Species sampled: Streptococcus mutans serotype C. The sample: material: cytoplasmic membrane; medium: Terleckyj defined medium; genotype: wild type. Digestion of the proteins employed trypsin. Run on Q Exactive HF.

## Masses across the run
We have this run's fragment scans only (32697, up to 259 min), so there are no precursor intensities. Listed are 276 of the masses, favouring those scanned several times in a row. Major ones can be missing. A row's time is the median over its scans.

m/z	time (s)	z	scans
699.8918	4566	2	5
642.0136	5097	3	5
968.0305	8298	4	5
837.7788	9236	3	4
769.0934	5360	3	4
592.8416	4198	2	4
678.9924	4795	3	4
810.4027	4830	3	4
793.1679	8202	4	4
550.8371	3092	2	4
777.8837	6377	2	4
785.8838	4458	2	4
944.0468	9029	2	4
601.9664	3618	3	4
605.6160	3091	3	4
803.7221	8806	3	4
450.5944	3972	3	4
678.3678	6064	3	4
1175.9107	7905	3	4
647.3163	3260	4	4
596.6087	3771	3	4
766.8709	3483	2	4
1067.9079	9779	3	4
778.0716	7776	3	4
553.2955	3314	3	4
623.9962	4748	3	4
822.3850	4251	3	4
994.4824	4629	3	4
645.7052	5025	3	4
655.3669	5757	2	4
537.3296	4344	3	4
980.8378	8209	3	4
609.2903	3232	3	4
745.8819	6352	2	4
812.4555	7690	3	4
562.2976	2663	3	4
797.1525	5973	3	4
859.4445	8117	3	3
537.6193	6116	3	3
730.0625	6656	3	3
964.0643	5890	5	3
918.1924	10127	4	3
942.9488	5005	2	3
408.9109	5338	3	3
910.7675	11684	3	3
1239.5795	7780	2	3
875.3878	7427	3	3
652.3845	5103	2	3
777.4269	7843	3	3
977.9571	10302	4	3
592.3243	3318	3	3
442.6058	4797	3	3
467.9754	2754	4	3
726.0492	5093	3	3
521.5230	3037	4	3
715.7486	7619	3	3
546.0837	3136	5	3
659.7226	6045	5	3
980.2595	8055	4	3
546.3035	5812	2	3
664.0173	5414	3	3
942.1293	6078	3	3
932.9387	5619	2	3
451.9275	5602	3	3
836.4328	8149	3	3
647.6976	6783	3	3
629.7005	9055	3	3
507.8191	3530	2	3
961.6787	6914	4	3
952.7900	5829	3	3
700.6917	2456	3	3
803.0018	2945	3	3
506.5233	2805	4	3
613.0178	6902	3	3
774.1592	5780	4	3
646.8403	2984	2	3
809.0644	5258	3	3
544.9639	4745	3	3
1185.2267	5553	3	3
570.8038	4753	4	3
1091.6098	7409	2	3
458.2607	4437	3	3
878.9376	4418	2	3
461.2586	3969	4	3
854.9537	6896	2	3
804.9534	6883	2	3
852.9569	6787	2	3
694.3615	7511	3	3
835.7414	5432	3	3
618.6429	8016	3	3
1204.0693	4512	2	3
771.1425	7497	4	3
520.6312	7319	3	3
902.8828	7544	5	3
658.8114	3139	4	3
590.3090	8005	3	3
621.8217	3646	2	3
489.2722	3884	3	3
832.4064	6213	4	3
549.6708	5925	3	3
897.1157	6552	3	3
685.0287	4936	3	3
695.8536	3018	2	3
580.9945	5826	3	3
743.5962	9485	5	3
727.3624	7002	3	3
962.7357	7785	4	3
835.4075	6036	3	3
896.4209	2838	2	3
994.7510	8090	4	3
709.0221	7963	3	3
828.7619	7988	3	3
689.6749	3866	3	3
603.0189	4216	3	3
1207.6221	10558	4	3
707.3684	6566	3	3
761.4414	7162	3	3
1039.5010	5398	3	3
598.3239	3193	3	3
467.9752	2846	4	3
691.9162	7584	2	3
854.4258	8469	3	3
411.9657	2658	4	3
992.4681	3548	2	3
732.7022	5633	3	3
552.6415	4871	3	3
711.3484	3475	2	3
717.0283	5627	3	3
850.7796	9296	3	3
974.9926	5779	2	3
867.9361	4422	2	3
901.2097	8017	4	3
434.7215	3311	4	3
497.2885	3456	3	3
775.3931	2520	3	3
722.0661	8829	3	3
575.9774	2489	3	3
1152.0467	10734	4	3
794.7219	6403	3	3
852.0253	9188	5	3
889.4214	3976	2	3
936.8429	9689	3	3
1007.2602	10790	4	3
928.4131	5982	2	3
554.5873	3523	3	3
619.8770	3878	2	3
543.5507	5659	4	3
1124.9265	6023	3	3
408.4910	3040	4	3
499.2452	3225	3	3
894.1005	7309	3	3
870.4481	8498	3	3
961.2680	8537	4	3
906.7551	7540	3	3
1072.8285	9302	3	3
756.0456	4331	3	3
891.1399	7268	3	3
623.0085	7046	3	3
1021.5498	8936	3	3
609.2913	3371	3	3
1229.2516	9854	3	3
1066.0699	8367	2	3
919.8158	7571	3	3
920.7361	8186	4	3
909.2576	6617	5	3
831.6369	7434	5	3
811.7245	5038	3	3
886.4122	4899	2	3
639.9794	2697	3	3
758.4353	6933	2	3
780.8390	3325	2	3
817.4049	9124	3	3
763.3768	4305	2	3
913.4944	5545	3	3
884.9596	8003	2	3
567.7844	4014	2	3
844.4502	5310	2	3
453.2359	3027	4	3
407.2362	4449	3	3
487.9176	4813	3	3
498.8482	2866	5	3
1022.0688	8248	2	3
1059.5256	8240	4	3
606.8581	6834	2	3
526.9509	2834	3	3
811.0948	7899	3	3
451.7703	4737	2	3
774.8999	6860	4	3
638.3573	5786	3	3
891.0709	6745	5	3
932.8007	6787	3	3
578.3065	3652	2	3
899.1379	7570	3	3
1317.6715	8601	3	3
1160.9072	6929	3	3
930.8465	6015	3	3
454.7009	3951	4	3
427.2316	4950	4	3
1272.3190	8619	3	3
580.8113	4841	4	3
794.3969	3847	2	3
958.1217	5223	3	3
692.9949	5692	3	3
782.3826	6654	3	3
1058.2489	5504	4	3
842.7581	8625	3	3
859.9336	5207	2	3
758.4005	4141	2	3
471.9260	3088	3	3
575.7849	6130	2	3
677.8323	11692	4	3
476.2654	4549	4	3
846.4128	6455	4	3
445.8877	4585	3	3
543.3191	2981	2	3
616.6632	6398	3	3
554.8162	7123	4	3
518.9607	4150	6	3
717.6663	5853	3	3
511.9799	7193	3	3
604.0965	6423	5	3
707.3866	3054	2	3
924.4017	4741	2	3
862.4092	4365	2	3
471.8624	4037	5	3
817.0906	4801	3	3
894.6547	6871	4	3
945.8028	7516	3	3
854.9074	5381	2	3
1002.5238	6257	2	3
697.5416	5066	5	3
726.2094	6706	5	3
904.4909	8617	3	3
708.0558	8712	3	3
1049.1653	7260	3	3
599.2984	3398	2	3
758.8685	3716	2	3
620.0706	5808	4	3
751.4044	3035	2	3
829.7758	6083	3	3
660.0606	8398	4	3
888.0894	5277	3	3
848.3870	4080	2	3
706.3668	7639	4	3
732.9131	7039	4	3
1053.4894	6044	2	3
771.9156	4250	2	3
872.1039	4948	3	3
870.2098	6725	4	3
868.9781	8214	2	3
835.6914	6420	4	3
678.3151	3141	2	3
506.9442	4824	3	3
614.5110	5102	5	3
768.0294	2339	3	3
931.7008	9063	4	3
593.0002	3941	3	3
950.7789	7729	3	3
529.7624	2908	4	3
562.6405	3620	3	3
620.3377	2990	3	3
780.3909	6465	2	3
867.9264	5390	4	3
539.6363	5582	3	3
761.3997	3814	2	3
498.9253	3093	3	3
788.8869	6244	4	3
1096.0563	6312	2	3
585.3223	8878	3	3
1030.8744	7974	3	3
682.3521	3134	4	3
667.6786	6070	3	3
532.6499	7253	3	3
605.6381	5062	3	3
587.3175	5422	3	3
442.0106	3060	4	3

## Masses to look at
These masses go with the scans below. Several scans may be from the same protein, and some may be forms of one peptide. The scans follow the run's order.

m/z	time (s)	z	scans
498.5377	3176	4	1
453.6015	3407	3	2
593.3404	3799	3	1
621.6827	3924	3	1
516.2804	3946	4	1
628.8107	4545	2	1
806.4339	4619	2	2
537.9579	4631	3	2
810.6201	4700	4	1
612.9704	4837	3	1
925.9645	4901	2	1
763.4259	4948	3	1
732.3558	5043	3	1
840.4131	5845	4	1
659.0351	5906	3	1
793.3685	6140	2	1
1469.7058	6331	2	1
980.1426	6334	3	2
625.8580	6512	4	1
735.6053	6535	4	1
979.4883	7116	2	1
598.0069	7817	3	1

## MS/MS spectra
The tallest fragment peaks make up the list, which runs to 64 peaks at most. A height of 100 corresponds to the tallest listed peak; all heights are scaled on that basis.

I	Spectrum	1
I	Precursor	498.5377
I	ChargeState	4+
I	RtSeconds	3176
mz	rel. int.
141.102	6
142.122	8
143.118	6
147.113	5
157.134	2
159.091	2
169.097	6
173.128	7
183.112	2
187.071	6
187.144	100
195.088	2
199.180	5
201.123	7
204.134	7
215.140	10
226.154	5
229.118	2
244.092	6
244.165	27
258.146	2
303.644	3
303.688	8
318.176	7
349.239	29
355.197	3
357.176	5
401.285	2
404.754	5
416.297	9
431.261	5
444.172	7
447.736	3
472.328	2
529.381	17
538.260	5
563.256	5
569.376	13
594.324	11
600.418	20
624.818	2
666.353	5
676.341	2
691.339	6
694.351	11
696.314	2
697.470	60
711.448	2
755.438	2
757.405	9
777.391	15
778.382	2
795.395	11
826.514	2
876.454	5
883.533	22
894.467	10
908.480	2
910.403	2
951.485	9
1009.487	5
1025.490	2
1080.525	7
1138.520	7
Match: TITIGHEGVTVGEPAIIRK (confident, 99%)
From: Peptide synthetase (SMU_1345c, Q8DTJ2)
Assigned peaks:
  141.10 PA-CO internal
  147.11 y1
  169.10 PA internal
  173.13 VT-CO internal
  183.11 VT-H2O internal
  187.07 EG internal
  187.14 a2
  195.09 GH internal
  201.12 VT internal
  215.14 b2
  258.15 GVT internal
  349.24 y6++
  404.75 y7-H2O++
  416.30 y3
  529.38 y4
  600.42 y5
  697.47 y6
  826.51 y7
  883.53 y8
  908.48 b9

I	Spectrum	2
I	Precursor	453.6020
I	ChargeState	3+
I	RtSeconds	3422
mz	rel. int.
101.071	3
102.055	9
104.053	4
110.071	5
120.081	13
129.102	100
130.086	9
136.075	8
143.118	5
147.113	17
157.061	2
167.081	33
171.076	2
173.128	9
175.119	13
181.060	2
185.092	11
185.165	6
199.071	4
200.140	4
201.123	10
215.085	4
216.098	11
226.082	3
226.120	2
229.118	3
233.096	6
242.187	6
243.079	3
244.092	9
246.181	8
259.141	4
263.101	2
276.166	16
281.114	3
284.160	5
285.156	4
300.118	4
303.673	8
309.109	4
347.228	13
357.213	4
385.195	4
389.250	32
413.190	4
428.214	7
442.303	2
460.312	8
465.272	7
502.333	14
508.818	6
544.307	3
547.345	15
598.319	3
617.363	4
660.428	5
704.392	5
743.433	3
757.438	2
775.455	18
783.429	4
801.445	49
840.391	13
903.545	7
Match: NEVLKDISLTVK (confident, 99%)
From: Amino acid ABC transporter ATP-binding protein (IGS65_006615, A0AAX1K0U5)
Assigned peaks:
  102.06 E immonium
  129.10 y1-H2O
  130.09 y1-NH3
  147.11 y1
  216.10 a2
  226.08 b2-H2O
  244.09 b2
  246.18 y2
  284.16 b5-NH3++
  347.23 y3
  357.21 LKD internal
  442.30 y4-H2O
  460.31 y4
  508.82 y9++
  547.35 y5
  660.43 y6
  757.44 y7-H2O
  775.46 y7
  903.55 y8

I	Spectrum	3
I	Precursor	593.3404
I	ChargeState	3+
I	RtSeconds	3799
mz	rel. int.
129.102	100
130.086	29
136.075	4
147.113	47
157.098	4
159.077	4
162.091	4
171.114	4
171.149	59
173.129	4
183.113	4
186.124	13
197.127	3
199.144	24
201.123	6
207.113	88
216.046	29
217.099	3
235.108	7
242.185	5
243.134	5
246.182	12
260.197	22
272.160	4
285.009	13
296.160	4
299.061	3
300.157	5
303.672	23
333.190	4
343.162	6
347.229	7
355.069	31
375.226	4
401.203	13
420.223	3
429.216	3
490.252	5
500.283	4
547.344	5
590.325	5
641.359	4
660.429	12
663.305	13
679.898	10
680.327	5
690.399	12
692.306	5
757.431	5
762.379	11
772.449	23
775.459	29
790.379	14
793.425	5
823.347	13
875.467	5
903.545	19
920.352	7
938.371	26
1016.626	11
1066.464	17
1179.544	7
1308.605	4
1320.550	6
Compared with scan 2, this peptide measures about 419.22 Da heavier. The peaks in common include scan 2's y1, y2, y3, y5, y6, y7 and y8. Moved by the same mass: scan 2's b2 to 663.31 (b6 here).
Match: SFGKNEVLKDISLTVK (confident, 99%)
From: Amino acid ABC transporter ATP-binding protein (IGS65_006615, A0AAX1K0U5)
Assigned peaks:
  129.10 y1-H2O
  130.09 y1-NH3
  147.11 y1
  207.11 a2
  217.10 b2-H2O
  235.11 b2
  246.18 y2
  333.19 FGK internal
  343.16 NEV internal
  347.23 y3
  420.22 b4
  547.34 y5
  660.43 y6
  663.31 b6
  679.90 y12++
  762.38 b7
  772.45 y14++
  775.46 y7
  875.47 b8
  903.55 y8
  1016.63 y9

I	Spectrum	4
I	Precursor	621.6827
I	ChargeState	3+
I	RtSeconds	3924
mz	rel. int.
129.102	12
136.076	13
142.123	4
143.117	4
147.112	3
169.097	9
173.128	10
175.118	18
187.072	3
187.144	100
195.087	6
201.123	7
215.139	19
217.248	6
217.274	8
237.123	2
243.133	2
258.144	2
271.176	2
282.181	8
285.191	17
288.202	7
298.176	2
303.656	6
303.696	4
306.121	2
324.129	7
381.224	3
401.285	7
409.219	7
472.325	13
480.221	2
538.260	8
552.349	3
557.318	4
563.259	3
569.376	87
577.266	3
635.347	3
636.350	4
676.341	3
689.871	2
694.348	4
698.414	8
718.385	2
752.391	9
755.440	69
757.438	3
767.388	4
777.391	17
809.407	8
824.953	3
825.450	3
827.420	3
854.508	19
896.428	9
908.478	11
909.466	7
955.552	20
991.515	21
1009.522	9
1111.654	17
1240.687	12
Against scan 1, this peptide measures about 128.10 Da lighter. The peaks in common include that scan's b2 and b9. Shifted by that mass, divided by the ion's charge: scan 1's y3 to 288.20 (y2 here), y4 to 401.29 (y3 here), y5 to 472.33 (y4 here), y6 to 569.38 (y5 here), y6++ to 285.19 (y5++ here).
Match: TITIGHEGVTVGEPAIIR (confident, 99%)
From: Peptide synthetase (SMU_1345c, Q8DTJ2)
Assigned peaks:
  169.10 PA internal
  173.13 VT-CO internal
  175.12 y1
  187.07 EG internal
  187.14 a2
  195.09 GH internal
  201.12 VT internal
  215.14 b2
  258.14 GVT internal
  271.18 y2-NH3
  282.18 PAI internal
  285.19 y5++
  288.20 y2
  298.18 b3-H2O
  306.12 GHE-H2O internal
  324.13 GHE internal
  401.29 y3
  409.22 TIGH internal
  472.33 y4
  552.35 y5-NH3
  569.38 y5
  698.41 y6
  752.39 b7
  755.44 y7
  809.41 b8
  824.95 y16++
  825.45 y16++ 13C
  854.51 y8
  908.48 b9
  955.55 y9
  991.52 b10-H2O
  1009.52 b10
  1111.65 y11
  1240.69 y12

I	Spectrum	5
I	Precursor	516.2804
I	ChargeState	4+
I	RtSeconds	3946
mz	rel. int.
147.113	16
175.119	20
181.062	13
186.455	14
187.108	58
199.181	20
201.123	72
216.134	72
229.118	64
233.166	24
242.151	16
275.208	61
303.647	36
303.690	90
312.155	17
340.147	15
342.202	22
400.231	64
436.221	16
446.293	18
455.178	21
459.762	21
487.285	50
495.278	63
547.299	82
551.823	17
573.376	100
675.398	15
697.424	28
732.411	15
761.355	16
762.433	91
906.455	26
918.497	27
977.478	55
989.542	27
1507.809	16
Match: QKELGDAAFLAGVSKFPQR (fairly confident, 90%)
From: SUF system NifU family Fe-S cluster assembly protein (IGS65_006570, A0AAX1K1Z6)
Assigned peaks:
  175.12 y1
  242.15 LAG internal
  400.23 y3
  459.76 y8++
  495.28 y9++
  547.30 y4
  551.82 y10++
  675.40 y5
  762.43 y6

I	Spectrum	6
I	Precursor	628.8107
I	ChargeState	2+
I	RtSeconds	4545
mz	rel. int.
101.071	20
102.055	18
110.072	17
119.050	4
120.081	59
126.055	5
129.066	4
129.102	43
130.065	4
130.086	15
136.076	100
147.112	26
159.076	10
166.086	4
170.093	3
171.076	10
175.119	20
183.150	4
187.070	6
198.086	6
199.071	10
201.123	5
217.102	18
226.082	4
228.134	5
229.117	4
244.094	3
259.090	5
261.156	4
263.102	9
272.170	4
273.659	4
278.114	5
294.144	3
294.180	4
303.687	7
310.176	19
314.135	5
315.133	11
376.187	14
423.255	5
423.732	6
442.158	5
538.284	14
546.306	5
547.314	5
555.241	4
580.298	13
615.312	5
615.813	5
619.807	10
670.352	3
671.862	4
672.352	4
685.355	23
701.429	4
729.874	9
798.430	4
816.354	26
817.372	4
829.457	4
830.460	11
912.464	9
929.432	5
Match: QSENIFDLYK (confident, 99%)
From: Peptide synthetase (SMU_1345c, Q8DTJ2)
Assigned peaks:
  101.07 a1
  102.06 E immonium
  120.08 F immonium
  129.10 y1-H2O
  130.09 y1-NH3
  136.08 Y immonium
  147.11 y1
  198.09 b2-H2O
  199.07 b2-NH3
  201.12 DL-CO internal
  226.08 EN-H2O internal
  228.13 NI internal
  229.12 DL internal
  244.09 EN internal
  263.10 FD internal
  310.18 y2
  376.19 IFD internal
  423.26 y3
  442.16 b4-NH3
  538.28 y4
  555.24 b5-NH3
  619.81 prec-H2O++
  685.36 y5
  798.43 y6
  816.35 b7-H2O
  929.43 b8-H2O

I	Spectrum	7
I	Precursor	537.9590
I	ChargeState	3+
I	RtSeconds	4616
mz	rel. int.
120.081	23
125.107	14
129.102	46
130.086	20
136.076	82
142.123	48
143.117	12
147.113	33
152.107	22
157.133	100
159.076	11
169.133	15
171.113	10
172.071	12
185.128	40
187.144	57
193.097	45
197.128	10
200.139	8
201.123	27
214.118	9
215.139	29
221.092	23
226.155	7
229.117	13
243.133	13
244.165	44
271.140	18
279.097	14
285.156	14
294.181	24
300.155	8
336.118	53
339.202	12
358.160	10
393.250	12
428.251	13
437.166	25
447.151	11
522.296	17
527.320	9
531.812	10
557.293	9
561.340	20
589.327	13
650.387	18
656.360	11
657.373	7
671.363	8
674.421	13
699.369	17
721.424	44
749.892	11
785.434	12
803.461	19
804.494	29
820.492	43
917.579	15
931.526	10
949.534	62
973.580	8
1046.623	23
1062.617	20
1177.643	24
Match: LTGYDIEVAKEVFK (confident, 99%)
From: Amino acid ABC transporter substrate-binding protein (IGS65_008915, A0AAX1K2E1)
Assigned peaks:
  120.08 F immonium
  129.10 y1-H2O
  130.09 y1-NH3
  136.08 Y immonium
  143.12 VA-CO internal
  147.11 y1
  159.08 TG internal
  171.11 VA internal
  187.14 a2
  193.10 GY-CO internal
  197.13 y3++
  200.14 AK internal
  201.12 DI-CO internal
  215.14 b2
  221.09 GY internal
  229.12 DI internal
  243.13 IE internal
  244.17 a3
  279.10 YD internal
  294.18 y2
  300.16 EVA internal
  336.12 GYD internal
  358.16 DIE internal
  393.25 y3
  428.25 EVAK internal
  437.17 TGYD internal
  522.30 y4
  531.81 y9++
  589.33 y10++
  650.39 y5
  699.37 y12++
  721.42 y6
  749.89 y13++
  803.46 y7-NH3
  820.49 y7
  931.53 y8-H2O
  949.53 y8
  1062.62 y9
  1177.64 y10

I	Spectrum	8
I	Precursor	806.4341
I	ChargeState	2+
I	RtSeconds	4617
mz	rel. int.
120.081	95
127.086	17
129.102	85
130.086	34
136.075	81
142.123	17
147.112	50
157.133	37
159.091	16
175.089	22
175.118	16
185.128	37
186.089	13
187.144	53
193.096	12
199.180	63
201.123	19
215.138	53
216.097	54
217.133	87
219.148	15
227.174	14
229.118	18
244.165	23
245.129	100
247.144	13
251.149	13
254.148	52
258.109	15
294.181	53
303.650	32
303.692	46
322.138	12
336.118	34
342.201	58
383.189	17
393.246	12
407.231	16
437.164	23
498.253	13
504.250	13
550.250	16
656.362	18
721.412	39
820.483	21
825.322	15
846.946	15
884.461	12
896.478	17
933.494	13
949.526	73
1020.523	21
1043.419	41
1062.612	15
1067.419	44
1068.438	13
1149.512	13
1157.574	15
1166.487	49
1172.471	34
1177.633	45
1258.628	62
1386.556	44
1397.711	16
The same neutral mass as scan 7, in a different charge state and at about the same time. The peaks in common include scan 7's y1, y2, y3, y6, y7, y8, y9 and y10.
Match: LTGYDIEVAKEVFK (confident, 99%)
From: Amino acid ABC transporter substrate-binding protein (IGS65_008915, A0AAX1K2E1)
Assigned peaks:
  120.08 F immonium
  129.10 y1-H2O
  130.09 y1-NH3
  136.08 Y immonium
  147.11 y1
  187.14 a2
  215.14 b2
  244.17 a3
  254.15 b3-H2O
  294.18 y2
  322.14 TGY internal
  336.12 GYD internal
  393.25 y3
  437.16 TGYD internal
  550.25 b5
  721.41 y6
  820.48 y7
  949.53 y8
  1062.61 y9
  1177.63 y10
  1397.71 y12
Further peaks fit a co-eluting peptide: LIDVEWEDDYSTK/2 at m/z 806.87, with b2 227.17, b3 342.20, y4 498.25, y8 1043.42, y11 1386.56

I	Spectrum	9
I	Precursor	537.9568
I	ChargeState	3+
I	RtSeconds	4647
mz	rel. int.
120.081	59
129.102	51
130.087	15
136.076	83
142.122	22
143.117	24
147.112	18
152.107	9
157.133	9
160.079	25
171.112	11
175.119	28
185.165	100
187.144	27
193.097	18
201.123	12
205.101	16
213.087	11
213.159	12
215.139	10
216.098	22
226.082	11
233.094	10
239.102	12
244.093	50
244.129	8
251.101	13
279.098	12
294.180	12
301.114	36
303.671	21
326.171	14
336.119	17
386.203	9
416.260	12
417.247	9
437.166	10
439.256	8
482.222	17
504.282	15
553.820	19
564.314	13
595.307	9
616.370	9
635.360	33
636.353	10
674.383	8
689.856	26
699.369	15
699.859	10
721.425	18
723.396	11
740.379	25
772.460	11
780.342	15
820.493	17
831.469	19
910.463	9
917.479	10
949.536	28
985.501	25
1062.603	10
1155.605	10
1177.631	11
Same neutral mass as scan 8, in a different charge state and at about the same time. Recurring here: that scan's b2, y1, y2, y6, y7 and y8.
Match: LTGYDIEVAKEVFK (confident, 99%)
From: Amino acid ABC transporter substrate-binding protein (IGS65_008915, A0AAX1K2E1)
Assigned peaks:
  120.08 F immonium
  129.10 y1-H2O
  130.09 y1-NH3
  136.08 Y immonium
  147.11 y1
  187.14 a2
  215.14 b2
  294.18 y2
  336.12 GYD internal
  437.17 TGYD internal
  504.28 y4-H2O
  699.37 y12++
  721.43 y6
  820.49 y7
  949.54 y8

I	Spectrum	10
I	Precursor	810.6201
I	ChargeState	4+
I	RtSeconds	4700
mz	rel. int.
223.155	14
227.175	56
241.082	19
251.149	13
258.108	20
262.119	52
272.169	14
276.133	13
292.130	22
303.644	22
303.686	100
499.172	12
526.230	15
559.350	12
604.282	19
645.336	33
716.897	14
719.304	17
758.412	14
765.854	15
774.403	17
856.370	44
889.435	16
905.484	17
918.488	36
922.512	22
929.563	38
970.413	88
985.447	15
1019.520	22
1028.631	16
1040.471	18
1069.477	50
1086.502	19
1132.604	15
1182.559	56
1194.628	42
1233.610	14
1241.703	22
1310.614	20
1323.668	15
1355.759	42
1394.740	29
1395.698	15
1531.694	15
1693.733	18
Match: FNNEATSHEIQFQYGYQLVNHDNWER (fairly confident, 90%)
From: Uncharacterized protein (SMU_1436c, Q8DTB8)
Assigned peaks:
  262.12 b2
  526.23 y8-H2O++
  604.28 y4
  719.30 y5
  765.85 y12++
  856.37 y6
  970.41 y7
  1040.47 y16-NH3++
  1069.48 y8
  1182.56 y9
  1310.61 y10

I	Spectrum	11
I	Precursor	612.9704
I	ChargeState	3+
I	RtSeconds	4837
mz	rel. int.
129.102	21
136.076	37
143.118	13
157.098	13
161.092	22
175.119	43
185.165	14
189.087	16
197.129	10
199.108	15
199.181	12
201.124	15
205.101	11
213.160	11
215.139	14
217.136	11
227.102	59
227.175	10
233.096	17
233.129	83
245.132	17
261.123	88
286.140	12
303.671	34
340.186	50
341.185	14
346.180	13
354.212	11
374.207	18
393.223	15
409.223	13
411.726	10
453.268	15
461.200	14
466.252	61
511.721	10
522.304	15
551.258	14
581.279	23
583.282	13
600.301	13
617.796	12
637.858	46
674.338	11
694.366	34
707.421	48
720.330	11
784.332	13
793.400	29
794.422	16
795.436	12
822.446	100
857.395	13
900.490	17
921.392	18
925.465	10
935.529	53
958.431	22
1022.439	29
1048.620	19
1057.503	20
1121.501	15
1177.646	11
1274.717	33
Match: SGLTMLIVTHEM[Oxidation]DFAR (fairly confident, 90%)
From: Amino acid ABC transporter ATP-binding protein (IGS65_006615, A0AAX1K0U5)
Assigned peaks:
  175.12 y1
  341.19 b4-H2O
  393.22 y3
  461.20 y7++
  511.72 y8++
  617.80 y10++
  674.34 y11++
  720.33 y6-CH4SO
  784.33 y6
  857.40 y7-CH4SO
  921.39 y7
  1022.44 y8
  1057.50 y9-CH4SO
  1121.50 y9

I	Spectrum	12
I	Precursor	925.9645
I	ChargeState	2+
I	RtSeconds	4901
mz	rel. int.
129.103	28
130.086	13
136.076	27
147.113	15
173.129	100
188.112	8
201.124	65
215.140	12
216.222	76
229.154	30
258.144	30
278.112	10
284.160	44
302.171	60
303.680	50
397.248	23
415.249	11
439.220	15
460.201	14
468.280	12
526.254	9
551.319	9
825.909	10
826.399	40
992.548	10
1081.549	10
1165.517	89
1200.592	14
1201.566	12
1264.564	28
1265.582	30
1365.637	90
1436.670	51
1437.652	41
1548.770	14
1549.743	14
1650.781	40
Match: unknown

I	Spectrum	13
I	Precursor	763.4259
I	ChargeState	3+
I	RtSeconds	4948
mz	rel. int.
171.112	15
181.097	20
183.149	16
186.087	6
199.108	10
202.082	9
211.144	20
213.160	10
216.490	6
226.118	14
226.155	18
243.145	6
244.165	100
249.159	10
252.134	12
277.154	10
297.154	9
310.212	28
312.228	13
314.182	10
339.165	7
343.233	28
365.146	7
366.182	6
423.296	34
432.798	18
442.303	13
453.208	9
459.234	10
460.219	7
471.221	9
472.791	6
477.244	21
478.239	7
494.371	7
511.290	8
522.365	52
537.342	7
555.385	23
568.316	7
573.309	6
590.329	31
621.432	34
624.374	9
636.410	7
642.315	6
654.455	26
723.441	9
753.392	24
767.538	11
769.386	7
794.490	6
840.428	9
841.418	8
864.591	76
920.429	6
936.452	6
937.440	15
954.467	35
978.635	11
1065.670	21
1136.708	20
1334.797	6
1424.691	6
Match: ANKYLYSNPTASNPLVLVVPK (confident, 99%)
From: Amino acid ABC transporter substrate-binding protein (IGS65_008915, A0AAX1K2E1)
Assigned peaks:
  171.11 PT-CO internal
  181.10 PT-H2O internal
  183.15 PL-CO internal
  186.09 b2
  199.11 PT internal
  202.08 SN internal
  211.14 PL internal
  213.16 LV internal
  226.16 y2-H2O
  243.15 NK internal
  244.17 y2
  249.16 YL-CO internal
  277.15 YL internal
  297.15 b3-NH3
  310.21 PLV internal
  312.23 VLV internal
  314.18 b3
  343.23 y3
  365.15 YSN internal
  423.30 PLVL internal
  432.80 y8++
  442.30 y4
  459.23 b4-H2O
  460.22 b4-NH3
  471.22 PTASN internal
  477.24 b4
  522.37 PLVLV internal
  555.39 y5
  568.32 KYLY internal
  590.33 b5
  621.43 PLVLVV internal
  654.46 y6
  753.39 b6
  767.54 y7
  840.43 b7
  864.59 y8
  936.45 b8-H2O
  937.44 b8-NH3
  954.47 b8
  978.64 y9
  1065.67 y10
  1136.71 y11
  1334.80 y13
  1424.69 b13

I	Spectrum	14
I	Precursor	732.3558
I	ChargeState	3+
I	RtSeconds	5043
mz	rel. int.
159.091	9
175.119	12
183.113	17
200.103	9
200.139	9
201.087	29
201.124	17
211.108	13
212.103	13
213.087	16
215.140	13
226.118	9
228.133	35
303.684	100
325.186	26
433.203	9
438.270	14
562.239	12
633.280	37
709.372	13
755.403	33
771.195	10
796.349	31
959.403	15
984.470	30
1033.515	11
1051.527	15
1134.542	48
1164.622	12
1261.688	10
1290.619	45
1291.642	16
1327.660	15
Match: no confident match

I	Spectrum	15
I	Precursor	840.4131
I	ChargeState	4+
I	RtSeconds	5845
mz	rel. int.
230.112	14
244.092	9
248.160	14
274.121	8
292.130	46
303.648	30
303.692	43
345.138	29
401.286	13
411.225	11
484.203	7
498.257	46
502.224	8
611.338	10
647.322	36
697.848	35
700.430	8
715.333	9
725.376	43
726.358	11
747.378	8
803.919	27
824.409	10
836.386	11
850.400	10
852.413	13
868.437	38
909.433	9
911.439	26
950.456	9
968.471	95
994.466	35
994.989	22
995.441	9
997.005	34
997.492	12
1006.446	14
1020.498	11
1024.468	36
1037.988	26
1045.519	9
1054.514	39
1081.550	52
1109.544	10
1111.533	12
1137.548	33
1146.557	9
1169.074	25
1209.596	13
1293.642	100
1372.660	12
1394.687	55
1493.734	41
Match: YQKTEWTSIFSGLDSDKYQIGAN[Deamidated]NISYTK (fairly confident, 90%); or YQKTEWTSIFSGLDSDKYQIGANN[Deamidated]ISYTK (doubtful, 5%)
Localization is not certain.
From: Amino acid ABC transporter substrate-binding protein (IGS65_008915, A0AAX1K2E1)
Assigned peaks under the best match:
  244.09 GAN[Deamidated] internal
  248.16 y2
  274.12 b2-H2O
  292.13 b2
  411.23 y3
  498.26 y4
  611.34 y5
  725.38 y6
  836.39 b6
  909.43 y16++
  911.44 y8
  950.46 y9-H2O
  968.47 y9
  994.47 y18++
  1006.45 b8-H2O
  1024.47 b8
  1037.99 y19++
  1081.55 y10
  1111.53 y20++
  1137.55 b9
  1209.60 y11
  1372.66 y12

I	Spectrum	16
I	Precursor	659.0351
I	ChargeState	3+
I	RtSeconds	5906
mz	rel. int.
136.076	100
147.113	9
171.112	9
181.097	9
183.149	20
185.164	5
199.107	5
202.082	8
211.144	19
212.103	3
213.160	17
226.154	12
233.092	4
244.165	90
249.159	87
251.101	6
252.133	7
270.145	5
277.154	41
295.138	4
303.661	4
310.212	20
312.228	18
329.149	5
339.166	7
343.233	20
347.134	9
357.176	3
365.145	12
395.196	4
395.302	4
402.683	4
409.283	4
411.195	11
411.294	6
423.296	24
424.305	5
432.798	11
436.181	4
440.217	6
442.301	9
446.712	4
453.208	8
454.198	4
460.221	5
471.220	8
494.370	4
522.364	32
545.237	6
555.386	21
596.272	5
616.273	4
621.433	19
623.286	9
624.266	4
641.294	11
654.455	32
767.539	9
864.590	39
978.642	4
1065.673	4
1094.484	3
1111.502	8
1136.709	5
Relative to scan 13, this peptide measures about 313.17 Da lighter. The peaks in common include scan 13's y5, y6, y7, y8, y8++, y9, y10 and y11. Shifted by that mass: that scan's b5 to 277.15 (b2 here), b6 to 440.22 (b3 here), b8 to 641.29 (b5 here), b13 to 1111.50 (b10 here).
Match: YLYSNPTASNPLVLVVPK (confident, 99%)
From: Amino acid ABC transporter substrate-binding protein (IGS65_008915, A0AAX1K2E1)
Assigned peaks:
  136.08 Y immonium
  147.11 y1
  171.11 PT-CO internal
  181.10 PT-H2O internal
  183.15 PL-CO internal
  185.16 LV-CO internal
  199.11 PT internal
  202.08 SN internal
  211.14 PL internal
  212.10 NP internal
  213.16 LV internal
  226.15 y2-H2O
  233.09 YS-H2O internal
  244.17 y2
  249.16 a2
  251.10 YS internal
  252.13 PTA-H2O internal
  270.15 PTA internal
  277.15 b2
  310.21 PLV internal
  312.23 VLV internal
  343.23 y3
  347.13 YSN-H2O internal
  357.18 PTAS internal
  365.15 YSN internal
  409.28 LVVP internal
  411.29 VLVV internal
  423.30 PLVL internal
  432.80 y8++
  440.22 b3
  442.30 y4
  471.22 PTASN internal
  522.36 PLVLV internal
  555.39 y5
  621.43 PLVLVV internal
  623.29 b5-H2O
  624.27 b5-NH3
  641.29 b5
  654.46 y6
  767.54 y7
  864.59 y8
  978.64 y9
  1065.67 y10
  1094.48 b10-NH3
  1111.50 b10
  1136.71 y11

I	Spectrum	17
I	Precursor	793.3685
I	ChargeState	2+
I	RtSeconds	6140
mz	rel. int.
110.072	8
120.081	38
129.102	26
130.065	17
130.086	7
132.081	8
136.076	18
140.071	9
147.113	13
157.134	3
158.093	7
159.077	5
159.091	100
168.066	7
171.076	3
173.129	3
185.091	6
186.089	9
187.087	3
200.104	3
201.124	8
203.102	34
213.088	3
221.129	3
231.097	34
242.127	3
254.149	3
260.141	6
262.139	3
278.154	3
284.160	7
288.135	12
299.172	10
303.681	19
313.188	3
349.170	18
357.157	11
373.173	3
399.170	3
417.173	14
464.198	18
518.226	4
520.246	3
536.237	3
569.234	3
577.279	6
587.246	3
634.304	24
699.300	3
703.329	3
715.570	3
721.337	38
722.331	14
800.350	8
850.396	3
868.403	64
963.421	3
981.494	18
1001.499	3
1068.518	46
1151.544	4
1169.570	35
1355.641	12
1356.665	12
Match: TEWTSIFSGLDSDK (fairly confident, 90%)
From: Amino acid ABC transporter substrate-binding protein (IGS65_008915, A0AAX1K2E1)
Assigned peaks:
  120.08 F immonium
  129.10 y1-H2O
  130.09 y1-NH3
  147.11 y1
  159.09 W immonium
  173.13 SI-CO internal
  201.12 SI internal
  203.10 a2
  213.09 b2-H2O
  231.10 b2
  260.14 WT-CO internal
  262.14 y2
  288.14 WT internal
  349.17 y3
  373.17 SGLD internal
  399.17 b3-H2O
  417.17 b3
  464.20 y4
  518.23 b4
  577.28 y5
  587.25 b5-H2O
  634.30 y6
  703.33 y7-H2O
  721.34 y7
  850.40 y8-H2O
  868.40 y8
  981.49 y9
  1068.52 y10
  1151.54 y11-H2O
  1169.57 y11
  1355.64 y12

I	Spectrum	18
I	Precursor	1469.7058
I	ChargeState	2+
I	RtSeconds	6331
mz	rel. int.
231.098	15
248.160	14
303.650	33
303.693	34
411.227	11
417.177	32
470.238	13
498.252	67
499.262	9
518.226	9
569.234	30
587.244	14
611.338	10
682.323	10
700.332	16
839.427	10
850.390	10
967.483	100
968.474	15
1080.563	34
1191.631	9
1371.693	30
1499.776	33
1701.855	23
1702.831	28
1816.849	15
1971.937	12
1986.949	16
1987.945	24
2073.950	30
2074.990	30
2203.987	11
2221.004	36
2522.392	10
Relative to scan 17, this peptide measures about 1352.67 Da heavier. Recurring here: scan 17's b2, b3 and b4. Moved by the same mass: scan 17's y1 to 1499.78 (y13 here), y3 to 1701.86 (y15 here), y4 to 1816.85 (y16 here), y6 to 1986.95 (y18 here).
Match: TEWTSIFSGLDSDKYQIGANNISYTK (confident, 99%)
From: Amino acid ABC transporter substrate-binding protein (IGS65_008915, A0AAX1K2E1)
Assigned peaks:
  231.10 b2
  248.16 y2
  411.23 y3
  417.18 b3
  498.25 y4
  518.23 b4
  587.24 b5-H2O
  611.34 y5
  700.33 b6-H2O
  839.43 y7
  967.48 y9
  1080.56 y10
  1371.69 y12
  1499.78 y13
  1701.86 y15
  1816.85 y16
  1971.94 b17
  1986.95 y18
  1987.95 y18 13C

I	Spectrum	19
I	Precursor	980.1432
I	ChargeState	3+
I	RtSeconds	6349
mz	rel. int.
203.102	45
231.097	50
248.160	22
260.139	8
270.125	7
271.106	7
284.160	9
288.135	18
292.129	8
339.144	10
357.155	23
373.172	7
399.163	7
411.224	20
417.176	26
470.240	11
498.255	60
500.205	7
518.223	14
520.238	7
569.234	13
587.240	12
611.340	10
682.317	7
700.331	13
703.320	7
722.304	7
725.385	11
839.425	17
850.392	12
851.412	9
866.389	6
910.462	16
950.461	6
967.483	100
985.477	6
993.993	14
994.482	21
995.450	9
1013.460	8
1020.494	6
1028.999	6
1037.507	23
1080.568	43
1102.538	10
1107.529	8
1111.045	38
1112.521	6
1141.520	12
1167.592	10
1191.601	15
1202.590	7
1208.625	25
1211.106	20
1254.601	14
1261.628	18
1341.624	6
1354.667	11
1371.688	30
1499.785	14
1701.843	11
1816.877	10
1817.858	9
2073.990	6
The same neutral mass as scan 18, in a different charge state and at about the same time. Recurring here: that scan's y5, y7, y9, y10, y12, y13, y15 and y16.
Match: TEWTSIFSGLDSDKYQIGANNISYTK (confident, 99%)
From: Amino acid ABC transporter substrate-binding protein (IGS65_008915, A0AAX1K2E1)
Assigned peaks:
  203.10 a2
  231.10 b2
  248.16 y2
  260.14 WT-CO internal
  270.13 WT-H2O internal
  288.14 WT internal
  292.13 YQ internal
  357.16 GANN internal
  373.17 SGLD internal
  399.16 b3-H2O
  411.22 y3
  417.18 b3
  498.26 y4
  518.22 b4
  587.24 b5-H2O
  611.34 y5
  700.33 b6-H2O
  725.39 y6
  839.43 y7
  910.46 y8
  950.46 y9-NH3
  967.48 y9
  985.48 y18-NH3++
  993.99 y18++
  1029.00 y19-NH3++
  1037.51 y19++
  1080.57 y10
  1102.54 y20-NH3++
  1107.53 b20++
  1111.05 y20++
  1167.59 y21++
  1191.60 y11-NH3
  1202.59 y22-NH3++
  1208.63 y11
  1211.11 y22++
  1261.63 y23++
  1354.67 y24++
  1371.69 y12
  1499.79 y13
  1701.84 y15
  1816.88 y16
  2073.99 y19

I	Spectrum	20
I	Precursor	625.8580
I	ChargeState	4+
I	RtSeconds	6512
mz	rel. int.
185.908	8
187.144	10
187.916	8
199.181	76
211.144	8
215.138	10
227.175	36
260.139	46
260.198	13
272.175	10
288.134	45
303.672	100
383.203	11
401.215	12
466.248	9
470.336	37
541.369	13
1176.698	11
Match: ILTWLTLTHNMGLASGHLAPLIK (fairly confident, 90%)
From: Peptide synthetase (SMU_1345c, Q8DTJ2)
Assigned peaks:
  187.14 y3++
  199.18 a2
  211.14 PL internal
  215.14 LT internal
  227.18 b2
  260.14 TW-CO internal
  260.20 y2
  288.13 TW internal
  401.22 LTW internal
  470.34 y4
  541.37 y5
  1176.70 y12

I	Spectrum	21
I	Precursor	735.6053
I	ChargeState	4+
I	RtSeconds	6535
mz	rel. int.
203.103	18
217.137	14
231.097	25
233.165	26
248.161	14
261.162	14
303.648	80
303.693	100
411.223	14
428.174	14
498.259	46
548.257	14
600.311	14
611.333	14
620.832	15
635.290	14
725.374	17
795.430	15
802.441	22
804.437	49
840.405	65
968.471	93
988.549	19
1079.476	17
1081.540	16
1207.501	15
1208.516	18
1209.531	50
Against scan 19, this peptide measures about 0.98 Da heavier. Recurring here: scan 19's b2, y2, y3, y4, y5 and y6. Shifted by that mass: that scan's y7 to 840.41, y9 to 968.47, y10 to 1081.54.
Match: TEWTSIFSGLDSDKYQIGAN[Deamidated]NISYTK (leaning, 70%); or TEWTSIFSGLDSDKYQIGANN[Deamidated]ISYTK (doubtful, 20%)
Localization is not certain.
From: Amino acid ABC transporter substrate-binding protein (IGS65_008915, A0AAX1K2E1)
Assigned peaks under the best match:
  203.10 a2
  231.10 b2
  248.16 y2
  411.22 y3
  498.26 y4
  611.33 y5
  725.37 y6
  840.41 y7
  968.47 y9
  1081.54 y10

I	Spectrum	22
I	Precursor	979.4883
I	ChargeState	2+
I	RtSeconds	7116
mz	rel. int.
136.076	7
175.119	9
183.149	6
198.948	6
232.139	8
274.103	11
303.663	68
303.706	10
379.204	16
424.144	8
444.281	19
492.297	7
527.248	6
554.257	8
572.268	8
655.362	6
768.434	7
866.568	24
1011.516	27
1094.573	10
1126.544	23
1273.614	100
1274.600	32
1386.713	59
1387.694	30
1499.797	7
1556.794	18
Match: TGDQGLIFDNELYIFGR (confident, 99%)
From: Peptide synthetase (SMU_1345c, Q8DTJ2)
Assigned peaks:
  136.08 Y immonium
  175.12 y1
  232.14 y2
  274.10 b3
  379.20 y3
  492.30 y4
  554.26 b6-H2O
  572.27 b6
  655.36 y5
  768.43 y6
  1011.52 y8
  1126.54 y9
  1273.61 y10
  1386.71 y11
  1499.80 y12
  1556.79 y13

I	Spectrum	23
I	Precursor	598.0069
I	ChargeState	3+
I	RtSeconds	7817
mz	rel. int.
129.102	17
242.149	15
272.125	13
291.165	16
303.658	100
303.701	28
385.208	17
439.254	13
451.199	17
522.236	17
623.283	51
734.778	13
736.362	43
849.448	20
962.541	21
Match: IGAVAFASILLLTAC[Carbamidomethyl]GSK (fairly confident, 90%)
From: Amino acid ABC transporter substrate-binding protein (IGS65_008915, A0AAX1K2E1)
Assigned peaks:
  129.10 y1-H2O
  242.15 b3
  291.17 y3
  451.20 y4
  522.24 y5
  623.28 y6
  736.36 y7
  849.45 y8
  962.54 y9

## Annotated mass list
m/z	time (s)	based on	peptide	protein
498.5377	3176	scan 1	TITIGHEGVTVGEPAIIRK	Peptide synthetase (Q8DTJ2)
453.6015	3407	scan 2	NEVLKDISLTVK	Amino acid ABC transporter ATP-binding protein (A0AAX1K0U5)
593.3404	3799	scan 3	SFGKNEVLKDISLTVK	Amino acid ABC transporter ATP-binding protein (A0AAX1K0U5)
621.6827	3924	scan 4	TITIGHEGVTVGEPAIIR	Peptide synthetase (Q8DTJ2)
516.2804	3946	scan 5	QKELGDAAFLAGVSKFPQR	SUF system NifU family Fe-S cluster assembly protein (A0AAX1K1Z6)
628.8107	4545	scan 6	QSENIFDLYK	Peptide synthetase (Q8DTJ2)
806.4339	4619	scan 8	LTGYDIEVAKEVFK	Amino acid ABC transporter substrate-binding protein (A0AAX1K2E1)
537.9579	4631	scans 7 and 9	LTGYDIEVAKEVFK	Amino acid ABC transporter substrate-binding protein (A0AAX1K2E1)
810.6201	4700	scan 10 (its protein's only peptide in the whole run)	FNNEATSHEIQFQYGYQLVNHDNWER	Uncharacterized protein (Q8DTB8) (rests on one peptide)
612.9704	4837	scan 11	SGLTMLIVTHEM[Oxidation]DFAR	Amino acid ABC transporter ATP-binding protein (A0AAX1K0U5)
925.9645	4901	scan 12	unknown	-
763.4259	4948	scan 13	ANKYLYSNPTASNPLVLVVPK	Amino acid ABC transporter substrate-binding protein (A0AAX1K2E1)
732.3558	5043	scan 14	unknown	-
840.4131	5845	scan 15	YQKTEWTSIFSGLDSDKYQIGAN[Deamidated]NISYTK (site uncertain)	Amino acid ABC transporter substrate-binding protein (A0AAX1K2E1)
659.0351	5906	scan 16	YLYSNPTASNPLVLVVPK	Amino acid ABC transporter substrate-binding protein (A0AAX1K2E1)
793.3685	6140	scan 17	TEWTSIFSGLDSDK	Amino acid ABC transporter substrate-binding protein (A0AAX1K2E1)
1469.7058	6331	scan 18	TEWTSIFSGLDSDKYQIGANNISYTK	Amino acid ABC transporter substrate-binding protein (A0AAX1K2E1)
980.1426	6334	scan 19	TEWTSIFSGLDSDKYQIGANNISYTK	Amino acid ABC transporter substrate-binding protein (A0AAX1K2E1)
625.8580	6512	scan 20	ILTWLTLTHNMGLASGHLAPLIK	Peptide synthetase (Q8DTJ2)
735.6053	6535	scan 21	TEWTSIFSGLDSDKYQIGAN[Deamidated]NISYTK (site uncertain)	Amino acid ABC transporter substrate-binding protein (A0AAX1K2E1)
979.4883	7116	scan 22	TGDQGLIFDNELYIFGR	Peptide synthetase (Q8DTJ2)
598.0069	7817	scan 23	IGAVAFASILLLTAC[Carbamidomethyl]GSK	Amino acid ABC transporter substrate-binding protein (A0AAX1K2E1)

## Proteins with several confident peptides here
- Scans 1, 4, 6, 20 and 22: 5 peptides of Peptide synthetase (SMU_1345c, Q8DTJ2). These scans cover residues 189-211, 325-343, 410-426 and 480-489 of its 633 residues.
- Scans 2, 3 and 11: 3 peptides of Amino acid ABC transporter ATP-binding protein (IGS65_006615, A0AAX1K0U5). These scans cover residues 14-29 and 190-205 of its 246 residues.
- Scans 7, 8, 9, 13, 15, 16, 17, 18, 19, 21 and 23: 7 peptides of Amino acid ABC transporter substrate-binding protein (IGS65_008915, A0AAX1K2E1). These scans cover residues 9-26, 51-64, 73-101 and 104-124 of its 267 residues.